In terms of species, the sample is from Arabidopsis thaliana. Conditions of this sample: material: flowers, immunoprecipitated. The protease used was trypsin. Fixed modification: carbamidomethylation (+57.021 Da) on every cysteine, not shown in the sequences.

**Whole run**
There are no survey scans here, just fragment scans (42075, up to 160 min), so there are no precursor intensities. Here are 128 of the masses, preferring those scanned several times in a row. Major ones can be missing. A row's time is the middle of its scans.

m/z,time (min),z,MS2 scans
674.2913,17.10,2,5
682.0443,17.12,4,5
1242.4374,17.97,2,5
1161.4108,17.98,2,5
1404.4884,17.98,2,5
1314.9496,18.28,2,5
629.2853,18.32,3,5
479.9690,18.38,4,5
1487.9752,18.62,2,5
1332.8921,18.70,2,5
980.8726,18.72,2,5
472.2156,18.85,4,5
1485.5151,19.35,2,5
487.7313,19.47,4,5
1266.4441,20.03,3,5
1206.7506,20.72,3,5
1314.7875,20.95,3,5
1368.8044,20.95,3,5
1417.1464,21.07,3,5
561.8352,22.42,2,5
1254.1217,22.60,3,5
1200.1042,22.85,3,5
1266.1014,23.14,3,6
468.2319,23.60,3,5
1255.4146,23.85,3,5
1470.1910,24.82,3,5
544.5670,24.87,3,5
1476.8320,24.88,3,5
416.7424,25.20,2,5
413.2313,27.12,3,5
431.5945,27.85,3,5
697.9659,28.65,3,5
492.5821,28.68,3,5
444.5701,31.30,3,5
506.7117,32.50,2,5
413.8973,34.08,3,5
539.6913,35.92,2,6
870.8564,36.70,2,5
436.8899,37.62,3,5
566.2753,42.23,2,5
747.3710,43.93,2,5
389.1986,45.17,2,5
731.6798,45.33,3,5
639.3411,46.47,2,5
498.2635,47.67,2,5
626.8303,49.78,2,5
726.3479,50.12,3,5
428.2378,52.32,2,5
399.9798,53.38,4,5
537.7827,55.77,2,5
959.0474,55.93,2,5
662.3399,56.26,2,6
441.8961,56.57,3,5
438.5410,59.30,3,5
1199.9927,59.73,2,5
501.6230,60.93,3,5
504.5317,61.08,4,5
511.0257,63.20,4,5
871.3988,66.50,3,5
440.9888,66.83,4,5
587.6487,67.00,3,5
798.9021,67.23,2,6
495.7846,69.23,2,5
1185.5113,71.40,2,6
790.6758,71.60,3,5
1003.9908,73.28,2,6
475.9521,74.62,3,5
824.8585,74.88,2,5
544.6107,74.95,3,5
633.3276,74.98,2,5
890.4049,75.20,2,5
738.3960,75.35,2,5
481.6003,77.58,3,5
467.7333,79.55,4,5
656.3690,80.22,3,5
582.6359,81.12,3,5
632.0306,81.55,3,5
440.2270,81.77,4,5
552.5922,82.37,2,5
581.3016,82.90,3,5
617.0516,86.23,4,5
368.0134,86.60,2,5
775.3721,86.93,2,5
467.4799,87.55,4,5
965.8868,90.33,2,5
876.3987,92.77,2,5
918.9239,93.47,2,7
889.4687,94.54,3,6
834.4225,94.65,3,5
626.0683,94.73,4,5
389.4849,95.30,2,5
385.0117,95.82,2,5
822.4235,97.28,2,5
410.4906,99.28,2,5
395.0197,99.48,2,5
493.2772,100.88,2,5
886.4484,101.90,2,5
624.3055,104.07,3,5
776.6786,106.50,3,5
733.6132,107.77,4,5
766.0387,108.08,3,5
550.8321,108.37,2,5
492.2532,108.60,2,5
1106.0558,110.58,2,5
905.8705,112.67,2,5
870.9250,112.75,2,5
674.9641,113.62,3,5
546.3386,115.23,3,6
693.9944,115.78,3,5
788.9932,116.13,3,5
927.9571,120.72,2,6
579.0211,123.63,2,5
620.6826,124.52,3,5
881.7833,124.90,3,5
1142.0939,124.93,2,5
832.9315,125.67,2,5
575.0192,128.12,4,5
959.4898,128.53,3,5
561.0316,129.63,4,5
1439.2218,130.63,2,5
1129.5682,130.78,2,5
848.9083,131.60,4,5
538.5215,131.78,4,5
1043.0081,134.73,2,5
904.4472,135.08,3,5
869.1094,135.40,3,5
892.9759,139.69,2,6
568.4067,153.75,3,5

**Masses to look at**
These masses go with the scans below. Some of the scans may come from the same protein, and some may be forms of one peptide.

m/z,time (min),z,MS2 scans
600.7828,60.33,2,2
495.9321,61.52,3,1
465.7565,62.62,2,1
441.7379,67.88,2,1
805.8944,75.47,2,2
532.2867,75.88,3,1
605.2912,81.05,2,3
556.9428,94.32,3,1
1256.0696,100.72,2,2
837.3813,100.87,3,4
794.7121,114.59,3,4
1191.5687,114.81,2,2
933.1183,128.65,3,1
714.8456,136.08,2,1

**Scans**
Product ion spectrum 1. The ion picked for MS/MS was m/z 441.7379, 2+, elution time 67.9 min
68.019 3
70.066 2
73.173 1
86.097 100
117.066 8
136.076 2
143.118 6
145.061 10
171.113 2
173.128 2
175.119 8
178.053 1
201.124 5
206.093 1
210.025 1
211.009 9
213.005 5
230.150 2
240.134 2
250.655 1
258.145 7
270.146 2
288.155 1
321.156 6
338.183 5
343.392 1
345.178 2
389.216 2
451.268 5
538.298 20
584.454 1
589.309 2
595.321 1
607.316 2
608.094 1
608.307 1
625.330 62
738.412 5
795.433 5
Best hit: SGLSSLYR
Confidence: 0.99
Could also be: none close
Ion assignments:
- L/I immonium, 86.097
- a(2), 117.066
- Y immonium, 136.076
- int. GL-CO, 143.118
- b(2), 145.061
- int. GL, 171.113
- int. LS-CO, 173.128
- y(1), 175.119
- int. LS, 201.124
- a(3), 230.150
- b(3)-H2O, 240.134
- b(3), 258.145
- int. LSS-H2O, 270.146
- int. LSS, 288.155
- y(2)-NH3, 321.156
- y(2), 338.183
- b(4), 345.178
- y(7)-H2O²⁺, 389.216
- y(3), 451.268
- y(4), 538.298
- y(5)-H2O, 607.316
- y(5)-NH3, 608.307
- y(5), 625.330
- y(6), 738.412
- y(7), 795.433

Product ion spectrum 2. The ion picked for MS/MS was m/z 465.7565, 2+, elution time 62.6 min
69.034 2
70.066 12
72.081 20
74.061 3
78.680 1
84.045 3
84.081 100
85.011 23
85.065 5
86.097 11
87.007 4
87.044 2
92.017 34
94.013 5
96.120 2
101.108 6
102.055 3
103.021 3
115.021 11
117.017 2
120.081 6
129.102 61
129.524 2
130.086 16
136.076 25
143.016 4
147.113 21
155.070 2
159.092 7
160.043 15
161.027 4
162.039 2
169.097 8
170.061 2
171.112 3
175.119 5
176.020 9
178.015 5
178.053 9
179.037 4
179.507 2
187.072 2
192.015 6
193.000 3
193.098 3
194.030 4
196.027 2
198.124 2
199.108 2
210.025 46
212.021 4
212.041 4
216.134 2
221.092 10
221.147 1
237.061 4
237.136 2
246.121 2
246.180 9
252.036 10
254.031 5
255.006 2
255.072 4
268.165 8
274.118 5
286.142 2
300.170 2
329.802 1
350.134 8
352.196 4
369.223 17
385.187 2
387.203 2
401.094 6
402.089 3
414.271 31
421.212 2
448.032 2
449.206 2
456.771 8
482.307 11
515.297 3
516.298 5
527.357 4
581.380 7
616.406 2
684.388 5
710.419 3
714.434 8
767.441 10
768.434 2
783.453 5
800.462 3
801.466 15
Best hit: YGEVLPPR
Confidence: 0.99
Could also be: none close
Ion assignments:
- P immonium, 70.066
- V immonium, 72.081
- E-H2O immonium, 84.045
- L/I immonium, 86.097
- E immonium, 102.055
- Y immonium, 136.076
- y(1), 175.119
- a(2), 193.098
- b(2), 221.092
- b(3), 350.134
- y(3)-NH3, 352.196
- y(3), 369.223
- b(4), 449.206
- y(4), 482.307
- y(5), 581.380
- y(6), 710.419
- y(7), 767.441
Apparently also in the isolation window: KSWIPAVK, 2+, precursor 464.78. Ions: y(1) 147.113, b(2) 216.134, y(2) 246.180, y(4) 414.271, b(4) 515.297, y(5) 527.357, y(7) 800.462

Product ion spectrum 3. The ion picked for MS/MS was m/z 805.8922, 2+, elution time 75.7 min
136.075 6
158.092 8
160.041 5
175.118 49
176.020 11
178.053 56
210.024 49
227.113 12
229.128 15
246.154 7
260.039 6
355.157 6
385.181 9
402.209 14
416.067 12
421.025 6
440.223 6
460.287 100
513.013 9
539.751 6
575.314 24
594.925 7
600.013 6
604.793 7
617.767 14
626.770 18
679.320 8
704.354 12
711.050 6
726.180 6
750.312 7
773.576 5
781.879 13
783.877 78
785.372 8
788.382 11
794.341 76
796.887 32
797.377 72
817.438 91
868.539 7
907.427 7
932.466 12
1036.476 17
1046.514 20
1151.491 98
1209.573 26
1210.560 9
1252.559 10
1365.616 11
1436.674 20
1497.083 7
Best hit: TGSRYNDLEDTLAR
Confidence: 0.99
Could also be: none close
Ion assignments:
- Y immonium, 136.075
- y(1)-NH3, 158.092
- y(1), 175.118
- y(2)-NH3, 229.128
- y(2), 246.154
- b(4)-NH3, 385.181
- b(4), 402.209
- y(4), 460.287
- y(5), 575.314
- b(11)-H2O²⁺, 617.767
- b(11)²⁺, 626.770
- b(6), 679.320
- y(6), 704.354
- b(7), 794.341
- precursor-H2O²⁺, 796.887
- precursor-NH3²⁺, 797.377
- y(7), 817.438
- b(8), 907.427
- y(8), 932.466
- b(9), 1036.476
- y(9), 1046.514
- b(10), 1151.491
- y(10), 1209.573
- b(11), 1252.559
- b(12), 1365.616
- b(13), 1436.674

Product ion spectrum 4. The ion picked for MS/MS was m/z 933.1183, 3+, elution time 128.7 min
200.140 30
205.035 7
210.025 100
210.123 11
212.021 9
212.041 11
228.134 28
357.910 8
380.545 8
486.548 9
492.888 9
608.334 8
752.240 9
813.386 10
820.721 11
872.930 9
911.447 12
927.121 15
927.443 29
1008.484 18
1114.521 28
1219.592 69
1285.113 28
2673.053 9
Best hit: QVMPLPDEDVFRFERENAGNASFK at M+1
Confidence: 0.60
Could also be: none close
Ion assignments:
- a(2), 200.140
- b(2)-H2O, 210.123
- b(2), 228.134
- y(17)²⁺, 1008.484
- y(19)²⁺, 1114.521
- y(21)²⁺, 1219.592
- y(22)²⁺, 1285.113

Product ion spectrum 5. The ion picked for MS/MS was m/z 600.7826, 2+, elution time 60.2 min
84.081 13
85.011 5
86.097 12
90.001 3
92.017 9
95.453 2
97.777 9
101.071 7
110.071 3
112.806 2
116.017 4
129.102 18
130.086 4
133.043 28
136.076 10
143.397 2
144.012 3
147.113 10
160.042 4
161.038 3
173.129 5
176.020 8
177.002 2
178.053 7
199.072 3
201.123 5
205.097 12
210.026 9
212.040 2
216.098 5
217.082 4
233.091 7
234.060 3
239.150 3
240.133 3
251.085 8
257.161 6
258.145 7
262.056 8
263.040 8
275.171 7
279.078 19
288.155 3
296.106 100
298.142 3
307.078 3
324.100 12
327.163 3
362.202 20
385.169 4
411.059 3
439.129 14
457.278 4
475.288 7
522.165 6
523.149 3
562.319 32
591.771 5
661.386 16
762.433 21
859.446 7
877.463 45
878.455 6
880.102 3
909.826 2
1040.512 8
Best hit: CYDTVSLSQK
Confidence: 0.99
Could also be: none close
Ion assignments:
- K-NH3 immonium, 84.081
- L/I immonium, 86.097
- Q immonium, 101.071
- y(1)-H2O, 129.102
- y(1)-NH3, 130.086
- a(1), 133.043
- Y immonium, 136.076
- y(1), 147.113
- int. TV-CO, 173.129
- int. DT-H2O, 199.072
- int. TV, 201.123
- int. SQ, 216.098
- int. DT, 217.082
- y(2)-H2O, 257.161
- y(2)-NH3, 258.145
- y(2), 275.171
- int. TVS, 288.155
- a(2), 296.106
- b(2), 324.100
- y(3), 362.202
- b(3), 439.129
- y(4)-H2O, 457.278
- y(4), 475.288
- b(4)-H2O, 522.165
- y(5), 562.319
- precursor-H2O²⁺, 591.771
- y(6), 661.386
- y(7), 762.433
- y(8)-H2O, 859.446
- y(8), 877.463
- y(9), 1040.512

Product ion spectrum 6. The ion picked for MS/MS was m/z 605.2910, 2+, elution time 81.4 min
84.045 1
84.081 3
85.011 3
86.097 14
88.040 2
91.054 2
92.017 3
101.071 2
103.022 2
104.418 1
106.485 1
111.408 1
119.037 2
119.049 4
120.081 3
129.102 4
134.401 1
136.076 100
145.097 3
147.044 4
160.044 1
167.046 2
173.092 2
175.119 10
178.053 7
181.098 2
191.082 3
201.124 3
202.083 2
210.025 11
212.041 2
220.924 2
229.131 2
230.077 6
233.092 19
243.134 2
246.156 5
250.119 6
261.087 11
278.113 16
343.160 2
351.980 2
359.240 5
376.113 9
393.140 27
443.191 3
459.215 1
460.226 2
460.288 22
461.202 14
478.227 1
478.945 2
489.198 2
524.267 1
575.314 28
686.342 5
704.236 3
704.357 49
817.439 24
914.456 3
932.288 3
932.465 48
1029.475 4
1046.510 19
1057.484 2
Compared with scan 3, the neutral mass is about 401.20 Da lighter. The peaks in common include that scan's y(1), y(2), y(4), y(5), y(6), y(7), y(8) and y(9). Shifted by that mass: scan 3's b(6) to 278.113 (b(2) here), b(7) to 393.140 (b(3) here).
Best hit: YNDLEDTLAR
Confidence: 0.99
Could also be: none close
Ion assignments:
- E-H2O immonium, 84.045
- L/I immonium, 86.097
- D immonium, 88.040
- Y immonium, 136.076
- y(1), 175.119
- int. ND-CO, 202.083
- y(2)-NH3, 229.131
- int. ND, 230.077
- int. LE, 243.134
- y(2), 246.156
- a(2), 250.119
- b(2)-NH3, 261.087
- b(2), 278.113
- int. NDL, 343.160
- y(3), 359.240
- b(3)-NH3, 376.113
- b(3), 393.140
- y(4), 460.288
- b(4)-NH3, 489.198
- y(5), 575.314
- y(6)-H2O, 686.342
- y(6), 704.357
- y(7), 817.439
- y(8)-H2O, 914.456
- y(8), 932.465
- y(9)-NH3, 1029.475
- y(9), 1046.510

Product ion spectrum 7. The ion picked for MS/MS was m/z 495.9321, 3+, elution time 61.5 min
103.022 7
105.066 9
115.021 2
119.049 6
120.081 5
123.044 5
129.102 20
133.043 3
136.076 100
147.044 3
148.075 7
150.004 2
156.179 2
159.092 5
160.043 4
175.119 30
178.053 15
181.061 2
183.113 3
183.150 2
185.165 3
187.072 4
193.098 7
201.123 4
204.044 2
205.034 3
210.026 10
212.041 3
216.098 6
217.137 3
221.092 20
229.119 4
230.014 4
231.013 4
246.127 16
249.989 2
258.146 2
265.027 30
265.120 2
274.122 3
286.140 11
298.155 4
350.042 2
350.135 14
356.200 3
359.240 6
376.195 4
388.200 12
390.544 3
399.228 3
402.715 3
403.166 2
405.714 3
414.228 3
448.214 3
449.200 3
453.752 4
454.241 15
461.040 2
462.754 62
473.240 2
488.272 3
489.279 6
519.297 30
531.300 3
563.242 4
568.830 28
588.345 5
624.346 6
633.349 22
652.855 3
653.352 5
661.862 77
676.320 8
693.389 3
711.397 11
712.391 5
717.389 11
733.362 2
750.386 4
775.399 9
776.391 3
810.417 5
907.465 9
Relative to scan 2, the neutral mass is about 555.28 Da heavier. The peaks in common include scan 2's b(2), b(3), b(4) and y(1).
Best hit: YGEVLPPRQVGDR
Confidence: 0.99
Could also be: none close
Ion assignments:
- Y immonium, 136.076
- y(1), 175.119
- int. GE, 187.072
- a(2), 193.098
- int. EV-CO, 201.123
- b(2), 221.092
- int. EV, 229.119
- int. GEV, 286.140
- b(3), 350.135
- y(7)-NH3²⁺, 405.714
- y(7)²⁺, 414.228
- b(4), 449.200
- y(8)-H2O²⁺, 453.752
- y(8)-NH3²⁺, 454.241
- y(8)²⁺, 462.754
- y(9)²⁺, 519.297
- y(10)²⁺, 568.830
- y(11)-H2O²⁺, 624.346
- y(11)²⁺, 633.349
- y(12)-H2O²⁺, 652.855
- y(12)-NH3²⁺, 653.352
- y(12)²⁺, 661.862
- y(6)-H2O, 712.391
- y(7)-NH3, 810.417

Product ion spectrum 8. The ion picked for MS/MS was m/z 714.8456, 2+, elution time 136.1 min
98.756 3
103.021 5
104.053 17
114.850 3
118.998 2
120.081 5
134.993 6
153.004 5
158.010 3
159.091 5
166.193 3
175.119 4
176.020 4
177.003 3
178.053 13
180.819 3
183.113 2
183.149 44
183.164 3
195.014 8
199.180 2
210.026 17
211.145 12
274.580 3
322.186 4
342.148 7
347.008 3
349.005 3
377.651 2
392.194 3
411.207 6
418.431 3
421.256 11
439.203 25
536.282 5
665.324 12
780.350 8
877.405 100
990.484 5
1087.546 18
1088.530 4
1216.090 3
Best hit: (pyro)-QVMPLPDEDVFR
Confidence: 0.99
Could also be: none close
Ion assignments:
- M immonium, 104.053
- F immonium, 120.081
- y(1), 175.119
- a(2), 183.113
- int. PL-CO, 183.149
- int. PL, 211.145
- y(2), 322.186
- b(3), 342.148
- a(4), 411.207
- y(3), 421.256
- b(4), 439.203
- y(4), 536.282
- y(5), 665.324
- y(6), 780.350
- y(7), 877.405
- y(8), 990.484
- y(9), 1087.546

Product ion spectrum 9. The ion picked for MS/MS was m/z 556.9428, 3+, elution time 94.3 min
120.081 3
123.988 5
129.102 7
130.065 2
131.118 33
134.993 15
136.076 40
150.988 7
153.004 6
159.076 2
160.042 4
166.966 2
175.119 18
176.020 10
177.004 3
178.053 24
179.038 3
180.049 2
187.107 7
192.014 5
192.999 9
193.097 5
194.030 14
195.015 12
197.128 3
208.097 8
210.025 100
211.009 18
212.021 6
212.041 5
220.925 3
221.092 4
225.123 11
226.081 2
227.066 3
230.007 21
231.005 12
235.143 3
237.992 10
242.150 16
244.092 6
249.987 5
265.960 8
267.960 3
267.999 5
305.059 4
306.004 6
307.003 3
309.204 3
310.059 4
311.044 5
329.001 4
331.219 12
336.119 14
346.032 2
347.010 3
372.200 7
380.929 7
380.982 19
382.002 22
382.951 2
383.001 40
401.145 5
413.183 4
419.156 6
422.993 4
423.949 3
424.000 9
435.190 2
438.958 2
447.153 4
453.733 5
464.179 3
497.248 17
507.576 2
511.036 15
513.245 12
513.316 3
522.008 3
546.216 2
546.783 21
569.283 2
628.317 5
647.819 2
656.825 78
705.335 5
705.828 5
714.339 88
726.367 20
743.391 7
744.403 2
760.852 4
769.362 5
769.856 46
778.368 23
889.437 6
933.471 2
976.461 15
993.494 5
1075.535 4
Best hit: LQDGYVSYPWERR
Confidence: 0.99
Could also be: none close
Ion assignments:
- Y immonium, 136.076
- y(1), 175.119
- int. VS, 187.107
- int. GY-CO, 193.097
- int. GY, 221.092
- b(2)-NH3, 225.123
- b(2), 242.150
- int. QD, 244.092
- y(2), 331.219
- int. DGY, 336.119
- y(5)²⁺, 372.200
- int. PWE, 413.183
- int. DGYV, 435.190
- y(6)²⁺, 453.733
- int. QDGY, 464.179
- y(7)²⁺, 497.248
- y(8)²⁺, 546.783
- int. PWER, 569.283
- y(9)²⁺, 628.317
- y(10)-H2O²⁺, 647.819
- y(10)²⁺, 656.825
- y(11)-H2O²⁺, 705.335
- y(11)-NH3²⁺, 705.828
- y(11)²⁺, 714.339
- y(5)-NH3, 726.367
- y(5), 743.391
- y(12)-H2O²⁺, 769.362
- y(12)-NH3²⁺, 769.856
- y(12)²⁺, 778.368
- y(6)-NH3, 889.437
- y(7)-NH3, 976.461
- y(7), 993.494
- y(8)-NH3, 1075.535

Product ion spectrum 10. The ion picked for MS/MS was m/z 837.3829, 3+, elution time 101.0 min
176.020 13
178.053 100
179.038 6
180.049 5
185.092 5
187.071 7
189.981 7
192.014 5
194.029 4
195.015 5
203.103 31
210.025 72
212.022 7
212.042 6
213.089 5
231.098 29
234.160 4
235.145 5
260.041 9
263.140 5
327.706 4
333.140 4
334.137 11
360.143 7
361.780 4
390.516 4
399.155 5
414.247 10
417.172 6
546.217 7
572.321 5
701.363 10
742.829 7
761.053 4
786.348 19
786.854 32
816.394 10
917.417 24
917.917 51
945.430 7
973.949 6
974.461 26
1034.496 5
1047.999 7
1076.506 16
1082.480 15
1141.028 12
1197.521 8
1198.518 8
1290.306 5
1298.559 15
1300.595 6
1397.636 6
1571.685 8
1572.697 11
Best hit: TEEGFIYVSSVTDHEDESAPAAR
Confidence: 0.99
Could also be: none close
Ion assignments:
- a(2), 203.103
- b(2)-H2O, 213.089
- b(2), 231.098
- int. EGF, 334.137
- b(3), 360.143
- b(4)-H2O, 399.155
- y(4), 414.247
- b(5)-H2O, 546.217
- y(6), 572.321
- y(7), 701.363
- y(14)²⁺, 742.829
- y(15)²⁺, 786.348
- y(15)²⁺+i, 786.854
- y(8), 816.394
- y(17)²⁺, 917.417
- y(17)²⁺+i, 917.917
- y(9), 945.430
- y(18)²⁺, 973.949
- y(10), 1082.480
- y(11), 1197.521
- y(11)+i, 1198.518
- y(12), 1298.559
- y(13), 1397.636
- y(15), 1571.685
- y(15)+i, 1572.697

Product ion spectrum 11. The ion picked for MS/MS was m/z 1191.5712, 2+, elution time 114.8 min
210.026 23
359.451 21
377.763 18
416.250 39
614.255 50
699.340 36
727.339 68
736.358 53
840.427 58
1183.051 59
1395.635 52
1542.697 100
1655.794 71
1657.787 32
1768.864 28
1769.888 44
Best hit: SSSGGTHLLFSNETLDSTEFPR
Confidence: 0.60
Could also be: none close
Ion assignments:
- b(7), 614.255
- a(8), 699.340
- b(8), 727.339
- y(6), 736.358
- b(9), 840.427
- precursor-NH3²⁺, 1183.051
- y(12), 1395.635
- y(13), 1542.697
- y(14), 1655.794
- y(15), 1768.864

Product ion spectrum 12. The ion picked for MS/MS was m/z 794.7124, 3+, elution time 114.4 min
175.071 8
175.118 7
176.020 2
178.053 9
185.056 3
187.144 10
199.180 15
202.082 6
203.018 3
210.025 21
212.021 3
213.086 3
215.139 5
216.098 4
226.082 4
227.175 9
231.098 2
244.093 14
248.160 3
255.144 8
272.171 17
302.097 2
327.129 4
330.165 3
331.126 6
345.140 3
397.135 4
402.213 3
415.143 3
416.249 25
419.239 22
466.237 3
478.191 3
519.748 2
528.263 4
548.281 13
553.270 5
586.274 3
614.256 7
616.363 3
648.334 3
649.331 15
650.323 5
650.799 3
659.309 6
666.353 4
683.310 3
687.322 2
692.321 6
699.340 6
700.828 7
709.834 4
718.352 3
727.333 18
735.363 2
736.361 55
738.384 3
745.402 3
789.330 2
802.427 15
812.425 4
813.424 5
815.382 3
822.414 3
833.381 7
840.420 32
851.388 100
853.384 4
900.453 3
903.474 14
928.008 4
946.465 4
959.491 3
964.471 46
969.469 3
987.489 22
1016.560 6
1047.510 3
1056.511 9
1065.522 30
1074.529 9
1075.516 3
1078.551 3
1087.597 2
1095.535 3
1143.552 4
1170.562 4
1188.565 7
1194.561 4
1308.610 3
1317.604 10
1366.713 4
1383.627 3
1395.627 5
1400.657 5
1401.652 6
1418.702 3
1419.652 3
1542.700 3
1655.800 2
Best hit: SSSGGTHLLFSNETLDSTEFPR
Confidence: 0.99
Could also be: none close
Ion assignments:
- b(2), 175.071
- y(1), 175.118
- int. TL-CO, 187.144
- int. LL-CO, 199.180
- int. SN, 202.082
- int. ET-H2O, 213.086
- int. TL, 215.139
- int. GGT, 216.098
- int. LL, 227.175
- int. ET, 231.098
- b(3)-H2O, 244.093
- y(2)-NH3, 255.144
- y(2), 272.171
- int. NET-H2O, 327.129
- int. TLD, 330.165
- int. SNE, 331.126
- int. NET, 345.140
- y(3)-NH3, 402.213
- y(3), 419.239
- int. FSNE, 478.191
- y(4), 548.281
- b(12)-NH3²⁺, 586.274
- b(7), 614.256
- y(5), 649.331
- b(13)-NH3²⁺, 650.799
- b(13)²⁺, 659.309
- a(8), 699.340
- b(14)-H2O²⁺, 700.828
- b(14)²⁺, 709.834
- y(6)-H2O, 718.352
- b(8), 727.333
- y(6), 736.361
- a(9), 812.425
- b(16)-NH3²⁺, 815.382
- b(9)-H2O, 822.414
- y(7)-H2O, 833.381
- b(9), 840.420
- y(7), 851.388
- y(8)-H2O, 946.465
- a(10), 959.491
- y(8), 964.471
- b(10)-H2O, 969.469
- b(10), 987.489
- y(9)-H2O, 1047.510
- b(11)-H2O, 1056.511
- y(9), 1065.522
- b(11), 1074.529
- y(20)-H2O²⁺, 1095.535
- b(12)-H2O, 1170.562
- b(12), 1188.565
- y(10), 1194.561
- y(11), 1308.610
- b(13), 1317.604
- y(12), 1395.627
- b(14)-H2O, 1400.657
- b(14)-H2O+i, 1401.652
- y(13), 1542.700
- y(14), 1655.800

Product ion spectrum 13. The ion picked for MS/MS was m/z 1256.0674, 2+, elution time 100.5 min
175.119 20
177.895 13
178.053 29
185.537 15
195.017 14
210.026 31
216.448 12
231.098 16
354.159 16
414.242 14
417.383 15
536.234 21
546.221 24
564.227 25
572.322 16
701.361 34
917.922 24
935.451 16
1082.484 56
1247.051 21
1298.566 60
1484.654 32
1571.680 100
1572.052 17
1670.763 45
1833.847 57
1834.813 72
Best hit: TEEGFIYVSSVTDHEDESAPAAR at M+1
Confidence: 0.99
Could also be: none close
Ion assignments:
- y(1), 175.119
- b(2), 231.098
- y(4), 414.242
- a(5), 536.234
- b(5)-H2O, 546.221
- b(5), 564.227
- y(6), 572.322
- y(7), 701.361
- y(10), 1082.484
- precursor-NH3²⁺, 1247.051
- y(12), 1298.566
- y(14), 1484.654
- y(15), 1571.680
- y(16), 1670.763
- y(17), 1833.847

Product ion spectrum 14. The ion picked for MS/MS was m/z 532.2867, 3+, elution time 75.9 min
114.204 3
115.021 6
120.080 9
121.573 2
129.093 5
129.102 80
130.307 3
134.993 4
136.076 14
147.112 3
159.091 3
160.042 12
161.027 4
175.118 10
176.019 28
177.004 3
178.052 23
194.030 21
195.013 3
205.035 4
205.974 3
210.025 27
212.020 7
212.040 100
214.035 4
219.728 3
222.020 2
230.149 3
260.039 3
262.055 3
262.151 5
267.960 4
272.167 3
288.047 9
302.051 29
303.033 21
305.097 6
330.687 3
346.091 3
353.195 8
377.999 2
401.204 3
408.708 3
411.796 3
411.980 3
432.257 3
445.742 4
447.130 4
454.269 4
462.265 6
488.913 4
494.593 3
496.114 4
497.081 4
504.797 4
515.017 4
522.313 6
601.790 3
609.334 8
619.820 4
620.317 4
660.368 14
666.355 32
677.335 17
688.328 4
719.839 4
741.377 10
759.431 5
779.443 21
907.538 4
Best hit: LKDDDTKLGFSISR
Confidence: 0.99
Could also be: none close
Ion assignments:
- F immonium, 120.080
- y(1), 175.118
- y(2), 262.151
- b(7)²⁺, 408.708
- y(8)²⁺, 454.269
- y(4), 462.265
- y(13)³⁺, 494.593
- y(9)²⁺, 504.797
- y(5), 609.334
- y(11)²⁺, 619.820
- y(11)²⁺+i, 620.317
- y(6), 666.355
- y(12)²⁺, 677.335
- y(13)²⁺, 741.377
- y(7), 779.443
- y(8), 907.538

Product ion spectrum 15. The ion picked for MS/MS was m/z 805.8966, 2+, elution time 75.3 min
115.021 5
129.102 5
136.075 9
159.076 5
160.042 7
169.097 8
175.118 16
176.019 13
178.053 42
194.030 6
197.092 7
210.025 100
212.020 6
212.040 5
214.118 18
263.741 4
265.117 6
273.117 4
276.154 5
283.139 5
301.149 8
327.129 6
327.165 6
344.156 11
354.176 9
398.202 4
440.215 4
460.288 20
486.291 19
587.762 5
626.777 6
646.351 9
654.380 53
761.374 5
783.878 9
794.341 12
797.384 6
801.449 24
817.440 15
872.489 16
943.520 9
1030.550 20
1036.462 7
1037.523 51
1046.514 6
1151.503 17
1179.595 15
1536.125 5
The same precursor as scan 3 and at about the same time. The peaks in common include scan 3's b(7), b(9), b(10), b(11)²⁺, y(1), y(4), y(7) and y(9).
Best hit: TGSRYNDLEDTLAR
Confidence: 0.90
Could also be: none close
Ion assignments:
- Y immonium, 136.075
- b(2), 159.076
- y(1), 175.118
- y(4), 460.288
- b(11)²⁺, 626.777
- b(7), 794.341
- precursor-NH3²⁺, 797.384
- y(7), 817.440
- b(9), 1036.462
- y(9), 1046.514
- b(10), 1151.503

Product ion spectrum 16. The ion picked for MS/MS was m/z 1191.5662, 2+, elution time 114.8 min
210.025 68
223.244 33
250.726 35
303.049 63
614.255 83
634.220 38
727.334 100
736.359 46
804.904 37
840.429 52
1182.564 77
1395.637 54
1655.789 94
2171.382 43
The same neutral mass as scan 12, in a different charge state and at about the same time. The peaks in common include that scan's b(7), b(8), b(9), y(6), y(12) and y(14).
Best hit: SSSGGTHLLFSNETLDSTEFPR
Confidence: 0.60
Could also be: none close
Ion assignments:
- b(7), 614.255
- b(8), 727.334
- y(6), 736.359
- b(9), 840.429
- precursor-H2O²⁺, 1182.564
- y(12), 1395.637
- y(14), 1655.789

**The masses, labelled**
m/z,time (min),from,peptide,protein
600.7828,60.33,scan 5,CYDTVSLSQK,Uncharacterized protein At4g12070/F16J13_140 (Q94B03)
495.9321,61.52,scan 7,YGEVLPPRQVGDR,Uncharacterized protein At4g12070/F16J13_140 (Q94B03)
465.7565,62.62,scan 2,YGEVLPPR,Uncharacterized protein At4g12070/F16J13_140 (Q94B03)
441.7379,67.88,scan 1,SGLSSLYR,Uncharacterized protein At4g12070/F16J13_140 (Q94B03)
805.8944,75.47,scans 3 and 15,TGSRYNDLEDTLAR,Uncharacterized protein At4g12070/F16J13_140 (Q94B03)
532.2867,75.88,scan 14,LKDDDTKLGFSISR,Uncharacterized protein At4g12070/F16J13_140 (Q94B03)
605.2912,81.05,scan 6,YNDLEDTLAR,Uncharacterized protein At4g12070/F16J13_140 (Q94B03)
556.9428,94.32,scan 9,LQDGYVSYPWERR,Uncharacterized protein At4g12070/F16J13_140 (Q94B03)
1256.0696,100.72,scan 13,TEEGFIYVSSVTDHEDESAPAAR at M+1,Uncharacterized protein At4g12070/F16J13_140 (Q94B03)
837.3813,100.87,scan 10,TEEGFIYVSSVTDHEDESAPAAR,Uncharacterized protein At4g12070/F16J13_140 (Q94B03)
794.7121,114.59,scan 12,SSSGGTHLLFSNETLDSTEFPR,Uncharacterized protein At4g12070/F16J13_140 (Q94B03)
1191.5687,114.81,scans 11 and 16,SSSGGTHLLFSNETLDSTEFPR (uncertain),"Uncharacterized protein At4g12070/F16J13_140 (Q94B03), if the peptide is right"
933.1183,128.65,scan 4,QVMPLPDEDVFRFERENAGNASFK at M+1 (uncertain),"Uncharacterized protein At4g12070/F16J13_140 (Q94B03), if the peptide is right"
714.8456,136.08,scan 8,(pyro)-QVMPLPDEDVFR,Uncharacterized protein At4g12070/F16J13_140 (Q94B03)

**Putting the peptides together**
- Scans 1, 2, 3, 5, 6, 7, 8, 9, 10, 12, 13, 14 and 15: 11 peptides of Uncharacterized protein At4g12070/F16J13_140 (At4g12070, Q94B03). These scans cover residues 156-168, 196-209, 297-341, 373-382 and 414-460 of its 483 residues. Scans 4, 11 and 16 may belong here too.